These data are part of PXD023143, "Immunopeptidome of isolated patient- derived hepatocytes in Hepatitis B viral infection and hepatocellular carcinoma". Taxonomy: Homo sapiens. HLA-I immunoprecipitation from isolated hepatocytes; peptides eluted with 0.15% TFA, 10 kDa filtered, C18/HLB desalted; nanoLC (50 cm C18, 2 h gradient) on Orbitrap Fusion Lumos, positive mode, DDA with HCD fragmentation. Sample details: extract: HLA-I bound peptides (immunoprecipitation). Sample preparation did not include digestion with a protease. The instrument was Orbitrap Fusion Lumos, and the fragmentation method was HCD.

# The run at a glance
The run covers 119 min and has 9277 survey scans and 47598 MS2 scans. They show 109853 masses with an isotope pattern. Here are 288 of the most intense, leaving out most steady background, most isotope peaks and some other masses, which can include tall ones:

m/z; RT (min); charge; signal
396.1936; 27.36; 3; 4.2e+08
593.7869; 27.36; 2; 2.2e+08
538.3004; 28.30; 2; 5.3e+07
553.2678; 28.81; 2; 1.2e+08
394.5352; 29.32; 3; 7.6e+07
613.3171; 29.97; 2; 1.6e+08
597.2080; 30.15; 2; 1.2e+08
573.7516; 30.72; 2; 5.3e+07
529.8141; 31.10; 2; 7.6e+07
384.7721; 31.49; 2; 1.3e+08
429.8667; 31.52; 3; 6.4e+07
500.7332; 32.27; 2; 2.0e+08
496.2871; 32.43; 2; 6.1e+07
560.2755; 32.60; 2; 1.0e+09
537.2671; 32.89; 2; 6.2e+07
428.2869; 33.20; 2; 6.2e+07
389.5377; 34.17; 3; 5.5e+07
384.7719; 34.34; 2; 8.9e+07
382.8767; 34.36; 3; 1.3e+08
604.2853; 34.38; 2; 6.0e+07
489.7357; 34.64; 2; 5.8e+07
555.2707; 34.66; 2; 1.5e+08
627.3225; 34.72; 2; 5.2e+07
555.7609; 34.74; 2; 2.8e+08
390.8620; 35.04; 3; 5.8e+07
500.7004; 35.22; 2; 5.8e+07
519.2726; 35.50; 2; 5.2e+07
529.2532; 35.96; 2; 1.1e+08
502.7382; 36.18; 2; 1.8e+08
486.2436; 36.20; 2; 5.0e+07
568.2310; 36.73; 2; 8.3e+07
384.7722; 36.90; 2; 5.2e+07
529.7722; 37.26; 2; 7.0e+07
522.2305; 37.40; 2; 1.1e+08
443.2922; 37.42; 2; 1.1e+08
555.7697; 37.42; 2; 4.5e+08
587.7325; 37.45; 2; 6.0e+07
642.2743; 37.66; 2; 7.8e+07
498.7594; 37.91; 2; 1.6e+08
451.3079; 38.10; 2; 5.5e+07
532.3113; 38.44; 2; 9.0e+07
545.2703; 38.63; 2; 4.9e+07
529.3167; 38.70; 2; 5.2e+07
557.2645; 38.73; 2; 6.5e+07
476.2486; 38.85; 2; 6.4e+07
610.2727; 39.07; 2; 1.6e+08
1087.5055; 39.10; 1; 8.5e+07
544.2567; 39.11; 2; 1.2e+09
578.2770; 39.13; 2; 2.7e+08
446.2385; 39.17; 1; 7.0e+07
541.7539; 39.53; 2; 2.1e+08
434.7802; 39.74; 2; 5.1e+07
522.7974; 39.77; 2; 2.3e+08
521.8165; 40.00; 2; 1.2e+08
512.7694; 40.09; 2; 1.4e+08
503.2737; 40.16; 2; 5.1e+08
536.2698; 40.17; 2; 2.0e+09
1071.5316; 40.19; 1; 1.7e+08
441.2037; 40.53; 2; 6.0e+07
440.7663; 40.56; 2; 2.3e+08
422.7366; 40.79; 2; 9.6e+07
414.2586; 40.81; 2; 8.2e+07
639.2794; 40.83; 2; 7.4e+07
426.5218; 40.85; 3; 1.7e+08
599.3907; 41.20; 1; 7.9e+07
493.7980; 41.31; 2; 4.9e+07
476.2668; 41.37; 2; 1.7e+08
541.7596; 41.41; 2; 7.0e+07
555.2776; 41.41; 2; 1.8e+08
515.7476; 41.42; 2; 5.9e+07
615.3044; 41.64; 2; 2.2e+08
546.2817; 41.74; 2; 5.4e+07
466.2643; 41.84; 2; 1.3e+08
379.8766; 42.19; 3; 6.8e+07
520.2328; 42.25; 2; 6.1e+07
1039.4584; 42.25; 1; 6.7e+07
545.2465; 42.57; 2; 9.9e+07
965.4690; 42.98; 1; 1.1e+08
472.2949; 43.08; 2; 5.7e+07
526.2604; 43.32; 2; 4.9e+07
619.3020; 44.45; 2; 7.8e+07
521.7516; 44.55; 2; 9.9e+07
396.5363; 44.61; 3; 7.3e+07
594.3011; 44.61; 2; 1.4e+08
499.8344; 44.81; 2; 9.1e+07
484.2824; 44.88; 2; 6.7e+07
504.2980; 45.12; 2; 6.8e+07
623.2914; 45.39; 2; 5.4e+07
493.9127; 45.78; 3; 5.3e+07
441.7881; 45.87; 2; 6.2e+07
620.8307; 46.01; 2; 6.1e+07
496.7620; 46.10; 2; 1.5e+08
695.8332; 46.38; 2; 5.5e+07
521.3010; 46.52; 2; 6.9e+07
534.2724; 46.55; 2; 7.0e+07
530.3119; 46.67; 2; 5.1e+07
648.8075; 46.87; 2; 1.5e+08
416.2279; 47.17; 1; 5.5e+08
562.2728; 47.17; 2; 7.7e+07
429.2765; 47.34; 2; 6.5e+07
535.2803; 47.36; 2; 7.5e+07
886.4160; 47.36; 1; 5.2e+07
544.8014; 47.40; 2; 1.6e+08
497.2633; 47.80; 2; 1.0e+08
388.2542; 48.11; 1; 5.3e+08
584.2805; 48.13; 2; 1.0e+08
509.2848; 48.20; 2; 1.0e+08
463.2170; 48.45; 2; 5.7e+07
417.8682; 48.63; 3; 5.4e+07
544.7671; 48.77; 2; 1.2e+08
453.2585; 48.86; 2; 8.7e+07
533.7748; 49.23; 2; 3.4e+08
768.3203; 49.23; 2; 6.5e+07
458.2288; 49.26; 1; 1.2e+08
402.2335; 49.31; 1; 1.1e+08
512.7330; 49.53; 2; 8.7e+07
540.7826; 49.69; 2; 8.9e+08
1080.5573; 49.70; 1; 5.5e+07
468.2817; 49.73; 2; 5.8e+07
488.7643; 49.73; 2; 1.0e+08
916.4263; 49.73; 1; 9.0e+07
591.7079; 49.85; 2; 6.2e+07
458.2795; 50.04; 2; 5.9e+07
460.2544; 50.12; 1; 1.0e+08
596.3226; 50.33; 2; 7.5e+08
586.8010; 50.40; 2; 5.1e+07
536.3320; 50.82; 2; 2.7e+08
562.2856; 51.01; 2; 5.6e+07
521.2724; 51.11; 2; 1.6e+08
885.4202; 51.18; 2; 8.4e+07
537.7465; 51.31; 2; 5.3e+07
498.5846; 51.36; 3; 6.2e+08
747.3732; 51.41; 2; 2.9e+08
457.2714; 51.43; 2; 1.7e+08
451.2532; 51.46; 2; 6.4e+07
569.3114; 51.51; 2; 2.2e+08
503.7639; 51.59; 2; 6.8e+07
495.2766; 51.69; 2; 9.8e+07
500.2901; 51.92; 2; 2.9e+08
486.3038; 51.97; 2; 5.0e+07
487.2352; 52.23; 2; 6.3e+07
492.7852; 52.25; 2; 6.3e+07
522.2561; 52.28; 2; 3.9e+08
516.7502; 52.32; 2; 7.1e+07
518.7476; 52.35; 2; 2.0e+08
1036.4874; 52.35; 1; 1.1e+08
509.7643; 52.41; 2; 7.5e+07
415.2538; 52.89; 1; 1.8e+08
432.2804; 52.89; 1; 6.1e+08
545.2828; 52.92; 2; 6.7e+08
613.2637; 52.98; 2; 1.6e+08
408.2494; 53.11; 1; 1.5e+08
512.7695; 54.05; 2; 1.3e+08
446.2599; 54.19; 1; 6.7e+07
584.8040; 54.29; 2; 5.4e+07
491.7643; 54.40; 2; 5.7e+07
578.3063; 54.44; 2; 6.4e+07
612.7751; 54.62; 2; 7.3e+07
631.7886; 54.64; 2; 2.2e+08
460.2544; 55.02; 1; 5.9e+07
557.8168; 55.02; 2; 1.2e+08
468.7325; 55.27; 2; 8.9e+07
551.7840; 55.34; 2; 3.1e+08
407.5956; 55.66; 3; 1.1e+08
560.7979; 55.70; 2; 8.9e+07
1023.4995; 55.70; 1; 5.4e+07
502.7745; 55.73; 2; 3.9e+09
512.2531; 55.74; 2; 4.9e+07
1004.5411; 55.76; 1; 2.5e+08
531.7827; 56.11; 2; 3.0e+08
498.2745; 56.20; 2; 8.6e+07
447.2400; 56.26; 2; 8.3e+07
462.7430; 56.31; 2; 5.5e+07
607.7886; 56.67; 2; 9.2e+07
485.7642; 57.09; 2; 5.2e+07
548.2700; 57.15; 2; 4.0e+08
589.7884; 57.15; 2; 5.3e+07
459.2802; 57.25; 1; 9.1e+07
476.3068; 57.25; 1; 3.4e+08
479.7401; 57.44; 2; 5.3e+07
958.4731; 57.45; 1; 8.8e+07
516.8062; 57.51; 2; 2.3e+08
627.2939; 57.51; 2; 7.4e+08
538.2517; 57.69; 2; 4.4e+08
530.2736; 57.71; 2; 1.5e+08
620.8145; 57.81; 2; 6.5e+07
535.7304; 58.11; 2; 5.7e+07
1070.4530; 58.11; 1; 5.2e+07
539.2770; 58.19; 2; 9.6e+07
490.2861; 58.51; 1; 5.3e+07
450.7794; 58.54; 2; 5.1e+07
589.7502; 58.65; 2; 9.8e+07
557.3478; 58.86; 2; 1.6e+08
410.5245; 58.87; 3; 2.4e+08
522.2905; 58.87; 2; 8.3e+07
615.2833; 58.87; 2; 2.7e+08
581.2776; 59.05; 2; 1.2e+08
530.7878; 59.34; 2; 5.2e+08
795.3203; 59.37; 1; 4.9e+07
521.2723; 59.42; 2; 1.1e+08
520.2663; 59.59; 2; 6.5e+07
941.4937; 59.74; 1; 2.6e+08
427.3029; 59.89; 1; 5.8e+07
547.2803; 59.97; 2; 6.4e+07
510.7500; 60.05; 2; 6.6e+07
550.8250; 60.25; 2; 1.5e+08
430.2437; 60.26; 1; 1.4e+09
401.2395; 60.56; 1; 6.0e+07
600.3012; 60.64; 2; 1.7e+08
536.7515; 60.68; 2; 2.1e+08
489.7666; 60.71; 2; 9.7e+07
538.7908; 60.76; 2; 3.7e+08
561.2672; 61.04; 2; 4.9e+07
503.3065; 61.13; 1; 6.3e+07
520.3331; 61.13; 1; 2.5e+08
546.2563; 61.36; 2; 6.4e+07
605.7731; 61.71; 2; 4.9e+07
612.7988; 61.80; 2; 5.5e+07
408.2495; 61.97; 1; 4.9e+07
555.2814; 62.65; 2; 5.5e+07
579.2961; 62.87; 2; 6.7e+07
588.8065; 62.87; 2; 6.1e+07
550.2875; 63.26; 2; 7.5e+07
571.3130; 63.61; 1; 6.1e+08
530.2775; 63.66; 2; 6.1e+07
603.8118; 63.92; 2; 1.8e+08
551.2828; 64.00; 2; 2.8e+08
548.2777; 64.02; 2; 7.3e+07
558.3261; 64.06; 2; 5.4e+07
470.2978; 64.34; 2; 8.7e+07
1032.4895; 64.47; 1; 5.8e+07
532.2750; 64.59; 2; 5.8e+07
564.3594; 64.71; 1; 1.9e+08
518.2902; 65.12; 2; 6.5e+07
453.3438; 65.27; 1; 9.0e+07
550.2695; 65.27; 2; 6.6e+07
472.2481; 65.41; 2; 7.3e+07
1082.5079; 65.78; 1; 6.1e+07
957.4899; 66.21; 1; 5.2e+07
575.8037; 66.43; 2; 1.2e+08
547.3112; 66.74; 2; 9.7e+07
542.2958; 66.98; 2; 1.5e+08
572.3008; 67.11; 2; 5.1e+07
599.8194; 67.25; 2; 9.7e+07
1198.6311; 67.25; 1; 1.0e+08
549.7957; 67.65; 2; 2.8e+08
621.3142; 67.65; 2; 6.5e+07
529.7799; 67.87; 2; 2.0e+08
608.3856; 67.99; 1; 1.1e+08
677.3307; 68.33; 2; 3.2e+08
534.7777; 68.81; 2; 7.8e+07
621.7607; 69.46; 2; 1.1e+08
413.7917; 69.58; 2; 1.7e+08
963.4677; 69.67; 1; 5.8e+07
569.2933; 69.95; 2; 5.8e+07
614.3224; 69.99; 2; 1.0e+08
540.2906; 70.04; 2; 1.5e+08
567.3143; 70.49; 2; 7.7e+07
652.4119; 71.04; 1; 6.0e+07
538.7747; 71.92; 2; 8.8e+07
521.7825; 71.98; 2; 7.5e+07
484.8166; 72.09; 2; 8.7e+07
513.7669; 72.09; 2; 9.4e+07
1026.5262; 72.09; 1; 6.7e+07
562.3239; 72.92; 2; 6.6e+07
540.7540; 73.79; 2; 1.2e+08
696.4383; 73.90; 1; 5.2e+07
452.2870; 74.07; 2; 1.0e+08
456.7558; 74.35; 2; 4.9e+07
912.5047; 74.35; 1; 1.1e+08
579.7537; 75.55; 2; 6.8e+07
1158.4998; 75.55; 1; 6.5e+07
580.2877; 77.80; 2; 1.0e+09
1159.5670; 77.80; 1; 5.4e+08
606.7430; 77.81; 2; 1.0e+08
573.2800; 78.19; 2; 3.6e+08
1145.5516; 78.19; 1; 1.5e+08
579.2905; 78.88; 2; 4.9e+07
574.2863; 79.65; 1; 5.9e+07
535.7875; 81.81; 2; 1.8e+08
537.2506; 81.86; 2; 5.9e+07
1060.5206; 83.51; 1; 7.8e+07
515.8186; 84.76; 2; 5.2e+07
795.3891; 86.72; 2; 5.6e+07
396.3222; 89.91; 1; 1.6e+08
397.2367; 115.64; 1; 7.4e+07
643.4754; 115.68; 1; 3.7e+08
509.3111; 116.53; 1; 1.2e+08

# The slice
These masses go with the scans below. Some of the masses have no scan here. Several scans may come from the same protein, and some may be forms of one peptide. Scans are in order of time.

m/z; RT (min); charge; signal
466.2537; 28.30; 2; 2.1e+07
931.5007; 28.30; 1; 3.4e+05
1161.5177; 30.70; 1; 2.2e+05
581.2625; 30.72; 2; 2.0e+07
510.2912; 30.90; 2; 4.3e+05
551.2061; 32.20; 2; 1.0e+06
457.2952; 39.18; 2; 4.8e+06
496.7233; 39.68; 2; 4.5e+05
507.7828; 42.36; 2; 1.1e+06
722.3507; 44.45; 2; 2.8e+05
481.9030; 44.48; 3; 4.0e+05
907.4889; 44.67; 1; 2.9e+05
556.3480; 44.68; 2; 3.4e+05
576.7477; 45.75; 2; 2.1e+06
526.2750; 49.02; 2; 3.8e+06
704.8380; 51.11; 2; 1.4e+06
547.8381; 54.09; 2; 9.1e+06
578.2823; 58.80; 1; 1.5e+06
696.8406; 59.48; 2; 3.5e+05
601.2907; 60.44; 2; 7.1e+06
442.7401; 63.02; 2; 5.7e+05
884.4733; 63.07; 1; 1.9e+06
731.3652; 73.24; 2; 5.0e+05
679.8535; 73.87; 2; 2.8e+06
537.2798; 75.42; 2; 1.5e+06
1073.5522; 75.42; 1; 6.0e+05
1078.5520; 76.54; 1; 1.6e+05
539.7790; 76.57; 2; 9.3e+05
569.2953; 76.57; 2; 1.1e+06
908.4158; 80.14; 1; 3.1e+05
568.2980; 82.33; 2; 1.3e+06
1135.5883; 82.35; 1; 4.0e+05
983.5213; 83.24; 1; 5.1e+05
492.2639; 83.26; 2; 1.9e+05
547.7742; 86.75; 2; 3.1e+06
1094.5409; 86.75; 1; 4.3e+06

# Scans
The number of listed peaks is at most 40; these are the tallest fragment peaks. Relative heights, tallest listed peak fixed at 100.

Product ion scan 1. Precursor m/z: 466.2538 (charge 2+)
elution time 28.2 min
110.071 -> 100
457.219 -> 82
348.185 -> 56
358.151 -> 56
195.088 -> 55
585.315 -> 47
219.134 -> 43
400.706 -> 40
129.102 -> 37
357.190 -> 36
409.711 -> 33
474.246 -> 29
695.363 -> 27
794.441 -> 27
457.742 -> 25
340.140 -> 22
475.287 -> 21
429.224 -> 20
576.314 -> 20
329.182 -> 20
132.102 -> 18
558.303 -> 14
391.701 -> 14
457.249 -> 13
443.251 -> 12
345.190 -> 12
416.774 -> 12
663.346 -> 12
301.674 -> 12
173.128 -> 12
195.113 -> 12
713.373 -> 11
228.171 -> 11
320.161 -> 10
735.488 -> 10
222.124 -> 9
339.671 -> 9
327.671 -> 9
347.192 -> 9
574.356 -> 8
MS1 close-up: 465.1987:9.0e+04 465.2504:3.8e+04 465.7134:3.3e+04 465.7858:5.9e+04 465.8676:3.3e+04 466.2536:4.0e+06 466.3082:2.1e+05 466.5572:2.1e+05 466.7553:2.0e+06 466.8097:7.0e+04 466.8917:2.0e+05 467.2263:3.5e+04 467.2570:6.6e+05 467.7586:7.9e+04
Assignments: {"y1": 132.102, "y2": 219.134, "y3": 347.192, "y4": 475.287, "y5": 574.356, "y7": 794.441, "b2": 195.088, "b3": 358.151, "b4": 457.219, "b5": 585.315, "b6": 713.373, "b6(2+)": 357.190, "b7(2+)": 400.706, "y3-18": 329.182, "b3-18": 340.140, "b6-18": 695.363, "b6-18(2+)": 348.185, "b7-18(2+)": 391.701, "a4": 429.224, "precursor-18(2+)": 457.249, "precursor-17(2+)": 457.742, "internal VK": 228.171, "internal GYV": 320.161, "imm(H)": 110.071}
Best candidate: HGYVKQSL (secure)
Protein: Glutathione S-transferase LANCL1 (LANCL1, O43813)

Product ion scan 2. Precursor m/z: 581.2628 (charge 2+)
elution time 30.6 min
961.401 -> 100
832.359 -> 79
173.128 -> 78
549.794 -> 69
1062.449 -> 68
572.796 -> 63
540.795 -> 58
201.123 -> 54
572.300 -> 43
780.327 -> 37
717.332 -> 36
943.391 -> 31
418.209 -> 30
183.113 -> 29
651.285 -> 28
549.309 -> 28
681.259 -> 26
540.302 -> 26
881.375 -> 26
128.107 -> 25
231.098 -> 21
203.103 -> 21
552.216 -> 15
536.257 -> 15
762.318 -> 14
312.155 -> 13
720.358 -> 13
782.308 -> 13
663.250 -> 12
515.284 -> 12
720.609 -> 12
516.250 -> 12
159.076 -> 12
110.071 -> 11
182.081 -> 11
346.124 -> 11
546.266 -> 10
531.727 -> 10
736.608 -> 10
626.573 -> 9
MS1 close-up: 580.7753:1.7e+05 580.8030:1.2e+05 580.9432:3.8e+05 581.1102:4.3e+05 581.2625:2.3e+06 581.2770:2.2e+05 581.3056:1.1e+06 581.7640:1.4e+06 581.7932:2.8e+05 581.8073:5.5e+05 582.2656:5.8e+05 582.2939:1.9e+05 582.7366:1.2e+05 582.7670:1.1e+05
Assignments: {"y1": 182.081, "y3": 418.209, "y4": 546.266, "y6": 717.332, "y7": 832.359, "y8": 961.401, "y9": 1062.449, "y9(2+)": 531.727, "b2": 201.123, "b8": 881.375, "y8-18": 943.391, "b2-18": 183.113, "b3-18": 312.155, "a2": 173.128, "internal TE-28": 203.103, "internal TE": 231.098, "internal TED": 346.124, "imm(H)": 110.071}
Best candidate: VTEDGNQHVY (secure)
Protein: Pyridine nucleotide-disulfide oxidoreductase domain-containing protein 1 (PYROXD1, Q8WU10)

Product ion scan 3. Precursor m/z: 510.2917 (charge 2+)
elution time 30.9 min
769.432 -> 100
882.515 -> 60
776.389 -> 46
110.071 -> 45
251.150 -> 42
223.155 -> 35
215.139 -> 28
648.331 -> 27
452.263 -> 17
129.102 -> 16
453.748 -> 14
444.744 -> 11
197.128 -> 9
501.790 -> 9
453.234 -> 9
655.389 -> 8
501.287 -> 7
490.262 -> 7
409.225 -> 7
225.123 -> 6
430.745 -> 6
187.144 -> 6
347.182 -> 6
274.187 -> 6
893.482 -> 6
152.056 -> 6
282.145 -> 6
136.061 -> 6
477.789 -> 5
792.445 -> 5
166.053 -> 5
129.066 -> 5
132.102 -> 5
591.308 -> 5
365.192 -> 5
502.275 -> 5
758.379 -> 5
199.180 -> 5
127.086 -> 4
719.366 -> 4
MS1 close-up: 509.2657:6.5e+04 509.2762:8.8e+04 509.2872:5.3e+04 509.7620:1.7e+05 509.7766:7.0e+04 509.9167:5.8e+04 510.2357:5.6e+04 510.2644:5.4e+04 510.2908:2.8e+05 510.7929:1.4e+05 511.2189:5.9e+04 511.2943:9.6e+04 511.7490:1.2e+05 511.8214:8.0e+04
Assignments: {"y1": 132.102, "y6": 655.389, "y7": 769.432, "y8": 882.515, "b2": 251.150, "b3": 365.192, "b7(2+)": 409.225, "b8(2+)": 444.744, "b3-18": 347.182, "a2": 223.155, "precursor-18(2+)": 501.287, "imm(H)": 110.071, "precursor-18(2+)+i": 501.790}
Best candidate: HLNQRPAAL (secure)
Protein: TELO2-interacting protein 1 homolog (TTI1, O43156)

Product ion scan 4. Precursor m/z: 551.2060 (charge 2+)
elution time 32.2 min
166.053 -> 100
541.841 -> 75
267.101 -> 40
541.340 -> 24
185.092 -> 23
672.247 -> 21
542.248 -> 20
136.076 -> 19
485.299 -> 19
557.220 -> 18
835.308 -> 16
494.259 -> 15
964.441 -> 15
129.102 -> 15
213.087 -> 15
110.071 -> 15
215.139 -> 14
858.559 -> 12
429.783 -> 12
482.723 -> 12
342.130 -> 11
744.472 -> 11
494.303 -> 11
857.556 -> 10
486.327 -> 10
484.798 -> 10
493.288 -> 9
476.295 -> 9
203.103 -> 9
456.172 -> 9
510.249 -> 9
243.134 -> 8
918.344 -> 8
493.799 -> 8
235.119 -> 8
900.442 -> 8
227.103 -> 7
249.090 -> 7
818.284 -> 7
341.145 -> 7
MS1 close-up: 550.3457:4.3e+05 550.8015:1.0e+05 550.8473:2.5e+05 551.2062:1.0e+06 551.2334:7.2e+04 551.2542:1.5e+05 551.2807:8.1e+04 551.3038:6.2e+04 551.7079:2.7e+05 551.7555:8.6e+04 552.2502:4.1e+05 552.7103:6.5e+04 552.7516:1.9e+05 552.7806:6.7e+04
Assignments: {"y1": 166.053, "y2": 267.101, "b2": 213.087, "b3": 342.130, "b4": 456.172, "b5": 557.220, "b6": 672.247, "b7": 835.308, "y2-64": 203.103, "y2-18": 249.090, "b7-17": 818.284, "b8-18": 918.344, "a2": 185.092, "internal PE": 227.103, "internal PEN": 341.145, "imm(Y)": 136.076}
Best candidate: DPENTDYTM[Oxidation] (secure)
Protein: Splicing factor YJU2 (YJU2, Q9BW85)

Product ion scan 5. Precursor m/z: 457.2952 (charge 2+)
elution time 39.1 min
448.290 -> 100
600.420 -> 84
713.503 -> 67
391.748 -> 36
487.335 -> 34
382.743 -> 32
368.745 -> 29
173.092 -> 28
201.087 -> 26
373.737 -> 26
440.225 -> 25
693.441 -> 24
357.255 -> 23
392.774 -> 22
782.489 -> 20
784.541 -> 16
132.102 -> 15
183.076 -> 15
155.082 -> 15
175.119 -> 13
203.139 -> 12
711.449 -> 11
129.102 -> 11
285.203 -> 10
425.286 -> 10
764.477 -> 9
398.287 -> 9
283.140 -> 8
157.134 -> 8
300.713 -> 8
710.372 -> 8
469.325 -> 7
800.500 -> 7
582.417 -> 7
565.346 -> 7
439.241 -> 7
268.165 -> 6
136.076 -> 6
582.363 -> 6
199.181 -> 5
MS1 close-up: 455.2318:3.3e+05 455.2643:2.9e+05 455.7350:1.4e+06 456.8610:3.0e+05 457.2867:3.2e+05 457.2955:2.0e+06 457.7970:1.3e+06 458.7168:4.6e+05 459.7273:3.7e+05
Assignments: {"y1": 132.102, "y2": 203.139, "y4": 487.335, "y5": 600.420, "y5(2+)": 300.713, "y6": 713.503, "y6(2+)": 357.255, "y7": 784.541, "y7(2+)": 392.774, "b2": 201.087, "b6": 711.449, "b7": 782.489, "b7(2+)": 391.748, "y4-18": 469.325, "b2-18": 183.076, "b5-18": 565.346, "b6-18": 693.441, "b7-18": 764.477, "b7-18(2+)": 382.743, "a2": 173.092, "precursor-18(2+)": 448.290, "internal RK": 285.203, "internal IRK": 398.287}
Best candidate: EAIIRKAL (secure)
Protein: Nuclear receptor corepressor 2 (NCOR2, Q9Y618)

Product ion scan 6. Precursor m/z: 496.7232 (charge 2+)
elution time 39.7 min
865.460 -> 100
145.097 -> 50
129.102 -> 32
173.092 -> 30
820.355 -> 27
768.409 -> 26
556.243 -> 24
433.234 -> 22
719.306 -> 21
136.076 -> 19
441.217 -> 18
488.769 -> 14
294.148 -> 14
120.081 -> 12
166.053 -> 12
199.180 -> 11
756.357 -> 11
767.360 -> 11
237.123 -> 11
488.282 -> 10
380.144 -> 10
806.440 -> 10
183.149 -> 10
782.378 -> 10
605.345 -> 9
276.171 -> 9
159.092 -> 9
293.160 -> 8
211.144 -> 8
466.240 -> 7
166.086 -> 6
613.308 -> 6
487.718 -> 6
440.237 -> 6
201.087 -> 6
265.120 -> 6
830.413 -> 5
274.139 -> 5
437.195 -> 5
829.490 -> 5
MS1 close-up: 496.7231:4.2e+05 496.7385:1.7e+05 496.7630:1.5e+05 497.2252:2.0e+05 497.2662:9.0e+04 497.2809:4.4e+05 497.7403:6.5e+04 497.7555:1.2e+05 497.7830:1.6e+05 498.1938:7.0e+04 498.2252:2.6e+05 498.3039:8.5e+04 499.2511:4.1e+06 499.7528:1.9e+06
Assignments: {"y1": 166.053, "y2": 294.148, "y3": 441.217, "y4": 556.243, "y5": 719.306, "y6": 820.355, "b2": 173.092, "b3": 274.139, "y6-64": 756.357, "a2": 145.097, "precursor-18(2+)": 487.718, "internal TYD": 380.144, "imm(F)": 120.081, "imm(Y)": 136.076}
Best candidate: TATYDFKM[Oxidation] (secure)
Protein: Divergent protein kinase domain 1B (DIPK1B, Q5VUD6)

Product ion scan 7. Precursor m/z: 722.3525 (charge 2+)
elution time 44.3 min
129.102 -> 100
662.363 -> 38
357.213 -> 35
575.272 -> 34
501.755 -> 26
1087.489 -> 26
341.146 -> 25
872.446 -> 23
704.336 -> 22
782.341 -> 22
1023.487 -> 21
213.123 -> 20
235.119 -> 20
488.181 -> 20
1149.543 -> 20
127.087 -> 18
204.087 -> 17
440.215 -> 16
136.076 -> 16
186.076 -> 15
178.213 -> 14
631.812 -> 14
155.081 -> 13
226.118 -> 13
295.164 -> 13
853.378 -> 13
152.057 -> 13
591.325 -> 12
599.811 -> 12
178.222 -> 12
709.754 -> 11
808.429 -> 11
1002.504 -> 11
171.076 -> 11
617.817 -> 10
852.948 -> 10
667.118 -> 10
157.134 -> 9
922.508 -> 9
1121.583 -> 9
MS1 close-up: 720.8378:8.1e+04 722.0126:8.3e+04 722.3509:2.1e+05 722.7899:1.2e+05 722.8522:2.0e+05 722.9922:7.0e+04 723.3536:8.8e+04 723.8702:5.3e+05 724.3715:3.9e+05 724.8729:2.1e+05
Assignments: {"y2": 295.164, "y6": 782.341, "y7": 853.378, "y9": 1087.489, "b3": 357.213, "b5": 591.325, "b6": 662.363, "b9": 1002.504, "b9(2+)": 501.755, "b10": 1149.543, "b10(2+)": 575.272, "b11(2+)": 631.812, "y9-64": 1023.487, "internal PNE": 341.146, "internal PNEM[Oxidation]": 488.181, "imm(Y)": 136.076}
Best candidate: KIDPHAPNEM[Oxidation]LY (secure)
Protein: Glutathione S-transferase LANCL1 (LANCL1, O43813)

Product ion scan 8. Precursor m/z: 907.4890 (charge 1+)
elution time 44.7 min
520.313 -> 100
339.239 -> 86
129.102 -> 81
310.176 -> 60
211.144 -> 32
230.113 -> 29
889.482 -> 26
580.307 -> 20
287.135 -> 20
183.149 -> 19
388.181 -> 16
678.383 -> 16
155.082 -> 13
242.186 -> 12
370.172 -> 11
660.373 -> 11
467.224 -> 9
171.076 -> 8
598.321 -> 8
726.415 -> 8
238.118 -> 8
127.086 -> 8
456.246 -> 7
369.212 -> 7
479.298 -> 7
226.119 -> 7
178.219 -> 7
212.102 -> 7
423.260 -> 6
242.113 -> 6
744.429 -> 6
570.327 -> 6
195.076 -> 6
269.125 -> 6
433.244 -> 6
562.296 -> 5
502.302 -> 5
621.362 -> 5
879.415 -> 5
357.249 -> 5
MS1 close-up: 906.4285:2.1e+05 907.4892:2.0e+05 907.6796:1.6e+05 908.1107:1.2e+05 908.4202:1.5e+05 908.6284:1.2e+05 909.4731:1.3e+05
Assignments: {"y2": 310.176, "y3": 423.260, "y4": 520.313, "y5": 621.362, "y6": 678.383, "b2": 230.113, "b3": 287.135, "b4": 388.181, "b6": 598.321, "b7": 726.415, "y4-18": 502.302, "y6-18": 660.373, "b4-18": 370.172, "b5-18": 467.224, "b6-18": 580.307, "a6": 570.327, "precursor-18": 889.482, "internal PL-28": 183.149, "internal PL": 211.144, "internal LK": 242.186, "internal PLK": 339.239, "internal GTPL": 369.212}
Best candidate: TQGTPLKY (secure)
Protein: Nuclear receptor corepressor 2 (NCOR2, Q9Y618)

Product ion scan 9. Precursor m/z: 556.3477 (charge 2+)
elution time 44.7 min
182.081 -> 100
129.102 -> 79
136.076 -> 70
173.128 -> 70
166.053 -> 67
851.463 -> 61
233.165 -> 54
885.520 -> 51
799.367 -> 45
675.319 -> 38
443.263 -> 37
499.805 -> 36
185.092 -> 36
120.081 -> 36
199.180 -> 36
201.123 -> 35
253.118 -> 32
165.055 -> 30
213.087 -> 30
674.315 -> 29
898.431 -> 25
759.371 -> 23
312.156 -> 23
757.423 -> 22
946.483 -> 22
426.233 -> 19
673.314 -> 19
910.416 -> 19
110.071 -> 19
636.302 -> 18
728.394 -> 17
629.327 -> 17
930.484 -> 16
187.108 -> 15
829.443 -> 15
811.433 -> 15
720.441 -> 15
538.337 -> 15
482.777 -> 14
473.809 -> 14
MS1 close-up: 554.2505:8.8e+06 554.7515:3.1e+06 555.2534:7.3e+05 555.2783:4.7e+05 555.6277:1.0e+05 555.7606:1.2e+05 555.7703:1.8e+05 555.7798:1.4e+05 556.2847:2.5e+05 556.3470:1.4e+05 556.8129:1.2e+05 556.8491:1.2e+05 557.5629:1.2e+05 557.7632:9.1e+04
Assignments: {"y5": 629.327, "y6": 757.423, "y7": 885.520, "y7(2+)": 443.263, "y8(2+)": 499.805, "b8(2+)": 473.809, "a2": 199.180, "imm(F)": 120.081}
Best candidate: ILKKKSFTF (secure)
Protein: Pyridine nucleotide-disulfide oxidoreductase domain-containing protein 1 (PYROXD1, Q8WU10)

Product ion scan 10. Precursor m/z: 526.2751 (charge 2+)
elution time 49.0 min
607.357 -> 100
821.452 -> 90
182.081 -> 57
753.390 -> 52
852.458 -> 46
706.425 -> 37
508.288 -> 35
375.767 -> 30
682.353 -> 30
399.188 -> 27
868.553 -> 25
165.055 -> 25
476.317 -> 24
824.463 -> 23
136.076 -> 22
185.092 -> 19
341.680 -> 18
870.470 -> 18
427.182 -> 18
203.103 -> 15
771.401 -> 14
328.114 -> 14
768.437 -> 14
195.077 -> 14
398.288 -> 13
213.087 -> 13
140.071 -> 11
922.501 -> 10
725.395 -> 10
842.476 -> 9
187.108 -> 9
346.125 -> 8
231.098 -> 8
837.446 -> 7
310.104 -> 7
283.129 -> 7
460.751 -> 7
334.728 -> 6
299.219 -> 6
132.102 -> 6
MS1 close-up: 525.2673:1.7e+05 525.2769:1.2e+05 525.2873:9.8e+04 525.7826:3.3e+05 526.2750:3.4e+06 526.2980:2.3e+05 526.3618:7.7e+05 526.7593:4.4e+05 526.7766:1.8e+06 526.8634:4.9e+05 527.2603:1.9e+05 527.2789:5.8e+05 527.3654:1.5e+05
Assignments: {"y1": 182.081, "y4": 508.288, "y5": 607.357, "y6": 706.425, "y7": 821.452, "y8": 922.501, "b2": 231.098, "b3": 346.125, "b7": 771.401, "b8": 870.470, "b2-18": 213.087, "b3-18": 328.114, "b4-18": 427.182, "b6-18": 682.353, "b6-18(2+)": 341.680, "b7-18": 753.390, "b8-18": 852.458, "a2": 203.103, "a8": 842.476, "imm(Y)": 136.076}
Best candidate: ETDVVRAVY (secure)
Protein: Transcription elongation factor A N-terminal and central domain-containing protein (TCEANC, Q8N8B7)

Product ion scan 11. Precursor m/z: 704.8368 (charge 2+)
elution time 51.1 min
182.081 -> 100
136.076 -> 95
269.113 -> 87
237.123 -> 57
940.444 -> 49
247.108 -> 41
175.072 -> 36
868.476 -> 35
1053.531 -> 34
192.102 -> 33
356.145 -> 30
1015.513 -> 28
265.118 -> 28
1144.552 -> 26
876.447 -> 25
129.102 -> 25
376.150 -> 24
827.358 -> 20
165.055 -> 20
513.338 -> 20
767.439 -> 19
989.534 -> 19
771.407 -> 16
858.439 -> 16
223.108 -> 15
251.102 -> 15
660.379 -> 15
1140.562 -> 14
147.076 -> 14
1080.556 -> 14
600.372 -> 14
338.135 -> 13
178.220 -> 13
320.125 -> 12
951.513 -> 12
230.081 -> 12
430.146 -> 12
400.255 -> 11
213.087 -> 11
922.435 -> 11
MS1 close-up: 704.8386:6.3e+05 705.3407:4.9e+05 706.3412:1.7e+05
Assignments: {"y1": 182.081, "y2": 269.113, "y3": 356.145, "y8": 868.476, "y9": 1015.513, "y10": 1144.552, "b2": 265.118, "b7": 827.358, "b8": 940.444, "b9": 1053.531, "b10": 1140.562, "y2-18": 251.102, "y3-18": 338.135, "y9-64": 951.513, "y10-64": 1080.556, "b2-18": 247.108, "b3-18": 376.150, "b8-64": 876.447, "b8-18": 922.435, "b9-64": 989.534, "a2": 237.123, "internal SS-28": 147.076, "internal SS": 175.072, "internal TGKL": 400.255, "imm(Y)": 136.076}
Best candidate: YTEM[Oxidation]TGKLISSY (secure)
Protein: Transmembrane protein 209 (TMEM209, Q96SK2)

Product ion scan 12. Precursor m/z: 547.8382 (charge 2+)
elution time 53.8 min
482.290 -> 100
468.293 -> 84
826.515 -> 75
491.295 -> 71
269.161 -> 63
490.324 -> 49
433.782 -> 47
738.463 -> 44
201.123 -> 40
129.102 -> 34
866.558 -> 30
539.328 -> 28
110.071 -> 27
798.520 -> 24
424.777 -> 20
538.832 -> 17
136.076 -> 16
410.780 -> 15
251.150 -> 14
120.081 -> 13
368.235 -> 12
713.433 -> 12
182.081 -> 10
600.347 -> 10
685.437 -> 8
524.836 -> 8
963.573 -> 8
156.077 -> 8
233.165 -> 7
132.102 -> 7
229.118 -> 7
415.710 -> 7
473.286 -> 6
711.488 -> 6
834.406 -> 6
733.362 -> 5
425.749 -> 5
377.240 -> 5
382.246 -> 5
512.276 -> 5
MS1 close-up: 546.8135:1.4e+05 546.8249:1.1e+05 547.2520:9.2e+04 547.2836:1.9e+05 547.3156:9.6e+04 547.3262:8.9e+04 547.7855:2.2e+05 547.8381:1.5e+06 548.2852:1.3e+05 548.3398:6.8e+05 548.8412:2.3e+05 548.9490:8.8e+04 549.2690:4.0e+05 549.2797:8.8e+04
Assignments: {"y1": 132.102, "y2": 269.161, "y3": 382.246, "y6": 738.463, "y7": 866.558, "y7(2+)": 433.782, "y8(2+)": 490.324, "b2": 229.118, "b5": 600.347, "b6": 713.433, "b7": 826.515, "b8": 963.573, "b8(2+)": 482.290, "y2-18": 251.150, "y7-18(2+)": 424.777, "b8-18(2+)": 473.286, "a2": 201.123, "a6": 685.437, "a7": 798.520, "precursor-18(2+)": 538.832, "precursor-17(2+)": 539.328, "imm(H)": 110.071}
Best candidate: DLKSRIIHL (secure)
Protein: Cingulin-like protein 1 (CGNL1, Q0VF96)

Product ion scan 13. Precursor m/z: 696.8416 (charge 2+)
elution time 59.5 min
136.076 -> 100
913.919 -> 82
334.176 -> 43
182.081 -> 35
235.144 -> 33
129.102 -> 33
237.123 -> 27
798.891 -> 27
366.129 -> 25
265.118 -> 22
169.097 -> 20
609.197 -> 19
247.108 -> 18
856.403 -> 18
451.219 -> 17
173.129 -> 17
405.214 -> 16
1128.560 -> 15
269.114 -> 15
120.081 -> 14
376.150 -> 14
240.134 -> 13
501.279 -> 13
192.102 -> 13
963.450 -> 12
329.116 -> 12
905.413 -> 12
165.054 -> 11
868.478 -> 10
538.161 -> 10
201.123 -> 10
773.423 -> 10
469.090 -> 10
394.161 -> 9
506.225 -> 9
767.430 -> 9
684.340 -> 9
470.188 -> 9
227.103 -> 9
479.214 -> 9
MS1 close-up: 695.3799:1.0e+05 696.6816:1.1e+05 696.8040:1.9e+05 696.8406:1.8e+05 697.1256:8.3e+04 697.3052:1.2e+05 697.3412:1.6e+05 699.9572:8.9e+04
Compared with scan 11, this peptide measures about 15.99 Da lighter. Shared peaks include that scan's b2, y1, y2 and y8. Shifted by that mass: scan 11's y10 to 1128.560.
Assignments: {"y1": 182.081, "y2": 269.114, "y7": 767.430, "y8": 868.478, "y10": 1128.560, "b2": 265.118, "b3": 394.161, "y4-18": 451.219, "b2-18": 247.108, "b3-18": 376.150, "a2": 237.123, "imm(Y)": 136.076}
Best candidate: YTEMTGKLISSY (secure)
Protein: Transmembrane protein 209 (TMEM209, Q96SK2)

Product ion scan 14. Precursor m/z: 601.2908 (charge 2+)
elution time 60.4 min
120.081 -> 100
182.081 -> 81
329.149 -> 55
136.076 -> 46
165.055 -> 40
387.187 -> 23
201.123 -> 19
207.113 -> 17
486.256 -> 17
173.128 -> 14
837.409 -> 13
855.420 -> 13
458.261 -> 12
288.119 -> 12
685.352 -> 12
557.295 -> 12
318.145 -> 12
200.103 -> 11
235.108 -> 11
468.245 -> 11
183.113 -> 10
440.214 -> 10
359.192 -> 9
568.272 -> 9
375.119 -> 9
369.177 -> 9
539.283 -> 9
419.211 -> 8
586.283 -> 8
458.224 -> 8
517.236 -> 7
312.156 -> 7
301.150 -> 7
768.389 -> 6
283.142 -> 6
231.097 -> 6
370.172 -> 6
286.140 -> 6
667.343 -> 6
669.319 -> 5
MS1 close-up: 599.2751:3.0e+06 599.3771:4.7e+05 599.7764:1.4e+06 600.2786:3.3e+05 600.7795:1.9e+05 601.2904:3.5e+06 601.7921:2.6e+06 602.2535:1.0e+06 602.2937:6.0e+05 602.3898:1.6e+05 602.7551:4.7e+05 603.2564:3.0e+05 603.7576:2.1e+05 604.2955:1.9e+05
Assignments: {"y1": 182.081, "y2": 329.149, "b2": 201.123, "b4": 387.187, "b5": 486.256, "b6": 557.295, "b7": 685.352, "b2-18": 183.113, "b3-18": 312.156, "b4-18": 369.177, "b5-18": 468.245, "b6-18": 539.283, "b7-18": 667.343, "b8-18": 768.389, "b9-18": 855.420, "a2": 173.128, "a4": 359.192, "a5": 458.261, "internal AQ": 200.103, "internal SF-28": 207.113, "internal TE": 231.097, "internal SF": 235.108, "internal AQT-18": 283.142, "internal EGV": 286.140, "internal TEG": 288.119, "internal AQT": 301.150, "imm(F)": 120.081, "imm(Y)": 136.076}
Best candidate: VTEGVAQTSFY (secure)
Protein: HLA class II histocompatibility antigen, DO alpha chain (HLA-DOA, P06340)

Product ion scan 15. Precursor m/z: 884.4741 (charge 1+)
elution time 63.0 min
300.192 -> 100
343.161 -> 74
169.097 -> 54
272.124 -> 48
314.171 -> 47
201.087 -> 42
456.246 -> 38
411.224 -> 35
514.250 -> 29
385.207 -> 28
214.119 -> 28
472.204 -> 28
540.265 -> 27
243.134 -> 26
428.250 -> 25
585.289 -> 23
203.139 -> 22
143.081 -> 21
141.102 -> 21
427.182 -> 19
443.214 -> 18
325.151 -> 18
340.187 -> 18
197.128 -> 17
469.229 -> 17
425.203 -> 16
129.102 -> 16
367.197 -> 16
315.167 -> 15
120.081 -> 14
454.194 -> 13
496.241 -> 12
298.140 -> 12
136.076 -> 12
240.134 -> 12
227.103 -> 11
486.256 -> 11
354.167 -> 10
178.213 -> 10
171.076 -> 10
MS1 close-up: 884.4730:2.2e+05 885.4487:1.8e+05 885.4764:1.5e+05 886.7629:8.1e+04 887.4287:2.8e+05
Assignments: {"y2": 203.139, "y3": 300.192, "b2": 143.081, "b3": 214.119, "b4": 343.161, "b5": 456.246, "b6": 585.289, "y4-18": 411.224, "b4-18": 325.151, "a4": 315.167, "a5": 428.250, "internal AAE": 272.124, "internal EPA": 298.140, "internal AEL": 314.171, "internal LEP": 340.187, "internal AAEL": 385.207, "internal AELE": 443.214, "internal ELEP": 469.229}
Best candidate: AAAELEPAL (secure)
Protein: Beta-2-syntrophin (SNTB2, Q13425)

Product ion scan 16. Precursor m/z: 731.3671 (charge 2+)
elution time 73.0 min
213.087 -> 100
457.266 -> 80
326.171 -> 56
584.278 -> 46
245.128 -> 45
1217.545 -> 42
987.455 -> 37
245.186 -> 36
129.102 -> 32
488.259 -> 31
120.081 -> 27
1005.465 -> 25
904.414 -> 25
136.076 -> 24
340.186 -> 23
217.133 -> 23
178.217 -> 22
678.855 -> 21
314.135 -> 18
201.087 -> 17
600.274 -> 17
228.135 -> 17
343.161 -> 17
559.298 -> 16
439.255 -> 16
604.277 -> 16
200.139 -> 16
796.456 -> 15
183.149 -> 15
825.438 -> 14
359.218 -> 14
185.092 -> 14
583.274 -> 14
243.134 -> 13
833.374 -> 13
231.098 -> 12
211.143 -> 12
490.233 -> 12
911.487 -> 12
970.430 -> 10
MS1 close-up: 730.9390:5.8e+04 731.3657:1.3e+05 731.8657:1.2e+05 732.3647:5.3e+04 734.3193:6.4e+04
Assignments: {"y2": 245.186, "y4": 457.266, "b2": 245.128, "b5": 490.233, "b6": 604.277, "b8": 833.374, "b9": 904.414, "b10": 1005.465, "b12": 1217.545, "y4-18": 439.255, "b10-18": 987.455, "a2": 217.133, "internal TPD": 314.135, "internal PDL": 326.171, "internal PSAS": 343.161, "imm(F)": 120.081}
Best candidate: FPSASNTQATPDLL (secure)
Protein: Cingulin-like protein 1 (CGNL1, Q0VF96)

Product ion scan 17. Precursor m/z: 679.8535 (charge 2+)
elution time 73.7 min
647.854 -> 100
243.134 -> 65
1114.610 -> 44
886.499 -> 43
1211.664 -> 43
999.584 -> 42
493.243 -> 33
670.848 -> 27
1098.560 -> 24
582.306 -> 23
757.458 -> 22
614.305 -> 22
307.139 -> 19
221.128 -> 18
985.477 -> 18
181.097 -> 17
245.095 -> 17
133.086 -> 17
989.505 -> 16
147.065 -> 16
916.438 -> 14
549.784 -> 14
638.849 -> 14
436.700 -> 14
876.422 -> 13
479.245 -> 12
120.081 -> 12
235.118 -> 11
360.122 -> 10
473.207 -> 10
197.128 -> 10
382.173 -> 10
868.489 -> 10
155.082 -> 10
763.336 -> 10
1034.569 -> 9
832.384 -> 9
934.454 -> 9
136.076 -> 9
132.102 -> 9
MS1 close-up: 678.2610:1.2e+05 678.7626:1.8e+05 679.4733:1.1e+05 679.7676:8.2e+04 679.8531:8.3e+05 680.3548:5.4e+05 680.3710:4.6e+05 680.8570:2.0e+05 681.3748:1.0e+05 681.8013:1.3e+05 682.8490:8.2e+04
Assignments: {"y1": 132.102, "y6": 757.458, "y7": 886.499, "y8": 999.584, "y9": 1114.610, "y10": 1211.664, "b2": 245.095, "b3": 360.122, "b4": 473.207, "b7(2+)": 436.700, "b8": 985.477, "b8(2+)": 493.243, "b9": 1098.560, "b9(2+)": 549.784, "b10(2+)": 614.305, "y2-18": 243.134, "y7-18": 868.489, "b2-64": 181.097, "b9-64": 1034.569, "precursor-64(2+)": 647.854, "precursor-18(2+)": 670.848}
Best candidate: M[Oxidation]PDLENRLIEL (secure)
Protein: Beta-2-syntrophin (SNTB2, Q13425)

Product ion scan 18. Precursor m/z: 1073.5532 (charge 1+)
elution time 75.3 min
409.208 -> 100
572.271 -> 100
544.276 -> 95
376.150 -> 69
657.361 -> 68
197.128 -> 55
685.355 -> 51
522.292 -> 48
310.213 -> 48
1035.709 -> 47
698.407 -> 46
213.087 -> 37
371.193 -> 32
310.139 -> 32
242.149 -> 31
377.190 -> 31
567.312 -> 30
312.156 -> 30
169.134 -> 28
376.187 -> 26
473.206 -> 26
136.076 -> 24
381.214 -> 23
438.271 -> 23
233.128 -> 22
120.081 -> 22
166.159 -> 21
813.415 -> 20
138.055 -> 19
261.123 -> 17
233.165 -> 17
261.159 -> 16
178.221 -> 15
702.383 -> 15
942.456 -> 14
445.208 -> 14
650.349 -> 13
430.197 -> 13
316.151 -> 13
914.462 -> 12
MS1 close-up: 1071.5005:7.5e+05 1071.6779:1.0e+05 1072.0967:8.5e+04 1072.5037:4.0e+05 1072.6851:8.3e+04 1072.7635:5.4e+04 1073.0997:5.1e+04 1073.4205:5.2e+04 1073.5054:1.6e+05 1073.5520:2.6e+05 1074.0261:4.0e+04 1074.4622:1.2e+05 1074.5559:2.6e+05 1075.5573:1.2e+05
Assignments: {"y6": 698.407, "b2": 261.123, "b3": 376.150, "b4": 473.206, "b5": 572.271, "b6": 685.355, "b7": 813.415, "b8": 942.456, "y3-18": 371.193, "a2": 233.128, "a4": 445.208, "a5": 544.276, "a6": 657.361, "a8": 914.462, "internal PDP": 310.139, "internal PVI": 310.213, "internal DPV": 312.156, "internal PDPV": 409.208, "internal PVIQ": 438.271, "internal PDPVI": 522.292, "internal PVIQE": 567.312, "internal PDPVIQ": 650.349, "imm(Y)": 136.076}
Best candidate: YPDPVIQEL (secure)
Protein: Transport and Golgi organization protein 6 homolog (TANGO6, Q9C0B7)

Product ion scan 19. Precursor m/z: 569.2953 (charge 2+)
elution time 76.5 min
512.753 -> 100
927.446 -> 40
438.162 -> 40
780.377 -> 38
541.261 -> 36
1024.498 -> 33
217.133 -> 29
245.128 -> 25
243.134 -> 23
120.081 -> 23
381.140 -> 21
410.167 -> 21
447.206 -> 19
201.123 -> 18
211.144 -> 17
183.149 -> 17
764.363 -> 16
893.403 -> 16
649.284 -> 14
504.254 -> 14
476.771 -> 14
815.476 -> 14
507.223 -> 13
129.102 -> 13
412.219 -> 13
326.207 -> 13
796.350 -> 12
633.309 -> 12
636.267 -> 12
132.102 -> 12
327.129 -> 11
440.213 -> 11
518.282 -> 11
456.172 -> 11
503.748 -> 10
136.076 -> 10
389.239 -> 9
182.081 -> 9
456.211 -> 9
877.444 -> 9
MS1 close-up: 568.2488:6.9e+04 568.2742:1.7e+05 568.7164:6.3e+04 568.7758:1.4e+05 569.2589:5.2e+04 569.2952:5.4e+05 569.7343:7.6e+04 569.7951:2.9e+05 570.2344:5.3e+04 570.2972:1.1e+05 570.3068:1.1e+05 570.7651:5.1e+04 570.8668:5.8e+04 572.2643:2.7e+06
Assignments: {"y1": 132.102, "y3": 389.239, "y4": 518.282, "y5": 633.309, "y6": 780.377, "y7": 927.446, "y8": 1024.498, "y8(2+)": 512.753, "b2": 211.144, "b7": 877.444, "b8(2+)": 503.748, "y2-18": 243.134, "a2": 183.149, "internal PF-28": 217.133, "internal PF": 245.128, "internal PFFD": 507.223, "internal PFFDE": 636.267, "internal PFFDEK": 764.363, "imm(F)": 120.081}
Best candidate: IPFFDEKEL (secure)
Protein: Dedicator of cytokinesis protein 9 (DOCK9, Q9BZ29)

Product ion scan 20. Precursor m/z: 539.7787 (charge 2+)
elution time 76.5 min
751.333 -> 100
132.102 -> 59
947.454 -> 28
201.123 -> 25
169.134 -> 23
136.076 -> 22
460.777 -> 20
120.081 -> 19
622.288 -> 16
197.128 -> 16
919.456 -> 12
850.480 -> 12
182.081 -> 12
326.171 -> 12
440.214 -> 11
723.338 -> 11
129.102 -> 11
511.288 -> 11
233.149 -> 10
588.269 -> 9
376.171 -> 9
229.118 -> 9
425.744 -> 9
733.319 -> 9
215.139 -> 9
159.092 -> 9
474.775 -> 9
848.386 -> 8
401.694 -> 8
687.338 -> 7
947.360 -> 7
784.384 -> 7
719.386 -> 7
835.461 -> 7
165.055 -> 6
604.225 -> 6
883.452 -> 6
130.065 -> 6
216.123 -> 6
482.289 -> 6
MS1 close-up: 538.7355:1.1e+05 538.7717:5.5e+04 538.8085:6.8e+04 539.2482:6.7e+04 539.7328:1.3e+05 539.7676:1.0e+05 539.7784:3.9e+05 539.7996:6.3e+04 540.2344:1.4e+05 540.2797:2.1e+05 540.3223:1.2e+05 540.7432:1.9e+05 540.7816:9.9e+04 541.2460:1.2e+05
Assignments: {"y1": 132.102, "b5": 622.288, "b6": 751.333, "b7": 848.386, "b8": 947.454, "b6-64": 687.338, "b6-18": 733.319, "b7-64": 784.384, "b8-64": 883.452, "a6": 723.338, "a8": 919.456, "internal PV-28": 169.134, "internal PV": 197.128, "internal TL": 215.139, "internal EPV": 326.171, "internal PTLM[Oxidation]E": 588.269, "imm(Y)": 136.076}
Best candidate: YPTLM[Oxidation]EPVL (secure)
Protein: Nuclear receptor corepressor 2 (NCOR2, Q9Y618)

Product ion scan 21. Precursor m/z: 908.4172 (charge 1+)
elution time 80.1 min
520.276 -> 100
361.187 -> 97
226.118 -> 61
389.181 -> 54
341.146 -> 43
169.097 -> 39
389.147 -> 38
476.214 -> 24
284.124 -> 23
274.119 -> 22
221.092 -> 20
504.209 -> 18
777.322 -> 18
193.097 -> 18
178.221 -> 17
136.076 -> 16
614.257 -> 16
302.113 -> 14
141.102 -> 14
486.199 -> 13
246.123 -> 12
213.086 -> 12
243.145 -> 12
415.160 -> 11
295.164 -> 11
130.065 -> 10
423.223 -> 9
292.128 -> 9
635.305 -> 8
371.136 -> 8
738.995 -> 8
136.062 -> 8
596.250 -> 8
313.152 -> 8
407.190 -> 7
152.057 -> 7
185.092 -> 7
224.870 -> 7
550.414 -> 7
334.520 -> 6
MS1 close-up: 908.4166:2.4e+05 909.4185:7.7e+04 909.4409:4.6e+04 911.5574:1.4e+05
Assignments: {"y2": 295.164, "y4": 423.223, "y5": 520.276, "y6": 635.305, "b2": 274.119, "b3": 389.147, "b4": 486.199, "b6": 614.257, "b7": 777.322, "b6-18": 596.250, "a2": 246.123, "internal PAG": 226.118, "internal DPA": 284.124, "internal AGY": 292.128, "internal DPAG": 341.146, "internal PAGY": 389.181, "imm(Y)": 136.076}
Best candidate: SWDPAGYL (secure)
Protein: GDP-fucose protein O-fucosyltransferase 1 (POFUT1, Q9H488)

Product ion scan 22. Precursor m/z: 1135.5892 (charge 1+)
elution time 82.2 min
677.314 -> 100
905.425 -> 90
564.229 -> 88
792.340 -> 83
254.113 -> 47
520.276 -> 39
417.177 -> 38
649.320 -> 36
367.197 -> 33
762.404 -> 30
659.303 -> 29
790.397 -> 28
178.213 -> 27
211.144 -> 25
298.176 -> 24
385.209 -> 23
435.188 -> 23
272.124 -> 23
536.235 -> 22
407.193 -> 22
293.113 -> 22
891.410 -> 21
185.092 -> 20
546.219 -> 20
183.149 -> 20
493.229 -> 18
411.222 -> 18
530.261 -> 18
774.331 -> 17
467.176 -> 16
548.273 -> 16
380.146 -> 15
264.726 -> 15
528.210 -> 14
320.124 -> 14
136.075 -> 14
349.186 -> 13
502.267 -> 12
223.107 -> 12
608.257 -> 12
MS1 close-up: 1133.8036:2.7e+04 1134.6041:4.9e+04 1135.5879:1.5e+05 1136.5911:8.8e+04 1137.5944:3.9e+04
Assignments: {"b2": 211.144, "b3": 298.176, "b4": 385.209, "b5": 548.273, "b6": 677.314, "b7": 790.397, "b8": 905.425, "b5-18": 530.261, "b6-18": 659.303, "a2": 183.149, "a5": 520.276, "a6": 649.320, "a7": 762.404, "internal PSS-18": 254.113, "internal PSS": 272.124, "internal SYE": 380.146, "internal PSSY": 435.188, "internal SSYE": 467.176, "internal SYEL": 493.229, "internal PSSYE": 564.229, "imm(Y)": 136.075}
Best candidate: LPSSYELDVL (secure)
Protein: Polycomb group RING finger protein 5 (PCGF5, Q86SE9)

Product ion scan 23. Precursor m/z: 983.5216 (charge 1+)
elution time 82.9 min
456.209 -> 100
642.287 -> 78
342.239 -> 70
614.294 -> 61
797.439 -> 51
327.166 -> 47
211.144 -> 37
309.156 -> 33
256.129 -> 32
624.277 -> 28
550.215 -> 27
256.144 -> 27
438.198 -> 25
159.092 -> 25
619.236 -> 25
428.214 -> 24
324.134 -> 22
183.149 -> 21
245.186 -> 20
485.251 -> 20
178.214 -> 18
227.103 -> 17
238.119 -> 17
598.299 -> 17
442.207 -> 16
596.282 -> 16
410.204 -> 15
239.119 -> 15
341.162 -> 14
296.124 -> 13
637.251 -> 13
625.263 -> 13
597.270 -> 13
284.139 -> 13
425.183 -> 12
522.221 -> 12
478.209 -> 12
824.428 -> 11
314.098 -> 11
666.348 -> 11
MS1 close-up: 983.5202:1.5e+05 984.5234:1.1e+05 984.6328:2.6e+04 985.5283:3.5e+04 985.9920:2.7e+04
Assignments: {"y2": 245.186, "y3": 342.239, "y8": 797.439, "b2": 284.139, "b3": 341.162, "b4": 442.207, "b6": 642.287, "b6-18": 624.277, "a2": 256.144, "a6": 614.294, "internal PGT-18": 238.119, "internal PGT": 256.129, "internal PGTA": 327.166, "internal PGTAE": 456.209, "imm(W)": 159.092}
Best candidate: WPGTAEPLL (secure)
Protein: N-sulphoglucosamine sulphohydrolase (SGSH, P51688)

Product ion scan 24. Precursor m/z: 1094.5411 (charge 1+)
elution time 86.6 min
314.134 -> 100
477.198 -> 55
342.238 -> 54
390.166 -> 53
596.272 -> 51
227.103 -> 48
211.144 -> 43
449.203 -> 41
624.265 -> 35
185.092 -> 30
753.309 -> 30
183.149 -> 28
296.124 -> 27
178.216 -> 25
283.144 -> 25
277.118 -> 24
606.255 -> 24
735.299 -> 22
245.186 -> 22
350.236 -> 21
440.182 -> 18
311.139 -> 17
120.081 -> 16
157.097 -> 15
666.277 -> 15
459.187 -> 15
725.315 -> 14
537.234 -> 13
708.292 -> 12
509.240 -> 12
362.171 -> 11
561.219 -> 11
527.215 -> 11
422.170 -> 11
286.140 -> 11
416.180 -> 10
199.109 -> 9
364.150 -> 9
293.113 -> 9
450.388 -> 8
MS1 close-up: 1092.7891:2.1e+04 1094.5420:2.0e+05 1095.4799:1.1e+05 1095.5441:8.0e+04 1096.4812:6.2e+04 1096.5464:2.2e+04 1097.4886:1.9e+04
Assignments: {"y2": 245.186, "y3": 342.238, "b2": 185.092, "b3": 314.134, "b4": 477.198, "b5": 624.265, "b6": 753.309, "b4-18": 459.187, "b5-18": 606.255, "b6-18": 735.299, "a2": 157.097, "a3": 286.140, "a4": 449.203, "a5": 596.272, "a6": 725.315, "internal PI-28": 183.149, "internal PE-28": 199.109, "internal PI": 211.144, "internal PE": 227.103, "internal FE": 277.118, "internal YF-28": 283.144, "internal EY": 293.113, "internal YF": 311.139, "internal PEY": 390.166, "internal EYF-18": 422.170, "internal EYF": 440.182, "internal PEYF": 537.234, "internal PEYFE": 666.277, "imm(F)": 120.081}
Best candidate: SPEYFEPIL (secure)
Protein: BTB/POZ domain-containing protein KCTD9 (KCTD9, Q7L273)

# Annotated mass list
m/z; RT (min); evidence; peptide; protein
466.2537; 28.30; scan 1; HGYVKQSL; LANCL1
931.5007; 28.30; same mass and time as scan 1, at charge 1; HGYVKQSL; LANCL1
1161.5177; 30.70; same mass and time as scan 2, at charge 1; VTEDGNQHVY; PYROXD1
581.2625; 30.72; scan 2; VTEDGNQHVY; PYROXD1
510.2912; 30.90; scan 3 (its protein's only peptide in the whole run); HLNQRPAAL; TTI1 (rests on one peptide)
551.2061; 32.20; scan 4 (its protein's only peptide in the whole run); DPENTDYTM[Oxidation]; YJU2 (rests on one peptide)
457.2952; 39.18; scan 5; EAIIRKAL; NCOR2
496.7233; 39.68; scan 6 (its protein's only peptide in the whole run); TATYDFKM[Oxidation]; DIPK1B (rests on one peptide)
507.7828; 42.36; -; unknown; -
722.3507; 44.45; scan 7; KIDPHAPNEM[Oxidation]LY; LANCL1
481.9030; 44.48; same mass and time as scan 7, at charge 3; KIDPHAPNEM[Oxidation]LY; LANCL1
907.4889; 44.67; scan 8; TQGTPLKY; NCOR2
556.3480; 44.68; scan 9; ILKKKSFTF; PYROXD1
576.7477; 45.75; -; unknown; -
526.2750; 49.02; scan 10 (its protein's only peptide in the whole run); ETDVVRAVY; TCEANC (rests on one peptide)
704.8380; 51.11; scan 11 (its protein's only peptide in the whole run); YTEM[Oxidation]TGKLISSY; TMEM209 (rests on one peptide)
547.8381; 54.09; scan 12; DLKSRIIHL; CGNL1
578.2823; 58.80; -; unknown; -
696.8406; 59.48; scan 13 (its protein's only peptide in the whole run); YTEMTGKLISSY; TMEM209 (rests on one peptide)
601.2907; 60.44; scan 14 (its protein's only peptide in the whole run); VTEGVAQTSFY; HLA-DOA (rests on one peptide)
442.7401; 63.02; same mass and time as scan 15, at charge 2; AAAELEPAL; SNTB2
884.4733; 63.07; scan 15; AAAELEPAL; SNTB2
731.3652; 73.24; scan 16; FPSASNTQATPDLL; CGNL1
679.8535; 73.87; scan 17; M[Oxidation]PDLENRLIEL; SNTB2
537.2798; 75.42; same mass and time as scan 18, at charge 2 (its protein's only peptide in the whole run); YPDPVIQEL; TANGO6 (rests on one peptide)
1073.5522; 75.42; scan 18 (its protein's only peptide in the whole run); YPDPVIQEL; TANGO6 (rests on one peptide)
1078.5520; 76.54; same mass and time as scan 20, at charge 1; YPTLM[Oxidation]EPVL; NCOR2
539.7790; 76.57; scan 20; YPTLM[Oxidation]EPVL; NCOR2
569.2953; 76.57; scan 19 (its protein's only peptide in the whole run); IPFFDEKEL; DOCK9 (rests on one peptide)
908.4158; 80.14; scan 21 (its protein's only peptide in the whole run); SWDPAGYL; POFUT1 (rests on one peptide)
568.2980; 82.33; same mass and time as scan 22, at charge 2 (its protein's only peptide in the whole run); LPSSYELDVL; PCGF5 (rests on one peptide)
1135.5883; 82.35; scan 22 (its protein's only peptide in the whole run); LPSSYELDVL; PCGF5 (rests on one peptide)
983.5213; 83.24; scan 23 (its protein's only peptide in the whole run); WPGTAEPLL; SGSH (rests on one peptide)
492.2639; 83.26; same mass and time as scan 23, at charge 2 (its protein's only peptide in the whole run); WPGTAEPLL; SGSH (rests on one peptide)
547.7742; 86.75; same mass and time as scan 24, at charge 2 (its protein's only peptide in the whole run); SPEYFEPIL; KCTD9 (rests on one peptide)
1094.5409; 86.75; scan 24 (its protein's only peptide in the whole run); SPEYFEPIL; KCTD9 (rests on one peptide)

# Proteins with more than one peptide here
- Scans 1 and 7: 2 peptides of Glutathione S-transferase LANCL1 (LANCL1, O43813). These scans cover residues 89-96 and 142-153 of its 399 residues.
- Scans 2 and 9: 2 peptides of Pyridine nucleotide-disulfide oxidoreductase domain-containing protein 1 (PYROXD1, Q8WU10). These scans cover residues 98-107 and 274-282 of its 500 residues.
- Scans 5, 8 and 20: 3 peptides of Nuclear receptor corepressor 2 (NCOR2, Q9Y618). These scans cover residues 1452-1459, 1926-1934 and 2340-2347 of its 2514 residues.
- Scans 12 and 16: 2 peptides of Cingulin-like protein 1 (CGNL1, Q0VF96). These scans cover residues 527-540 and 1128-1136 of its 1302 residues.
- Scans 15 and 17: 2 peptides of Beta-2-syntrophin (SNTB2, Q13425). These scans cover residues 55-63 and 259-269 of its 540 residues.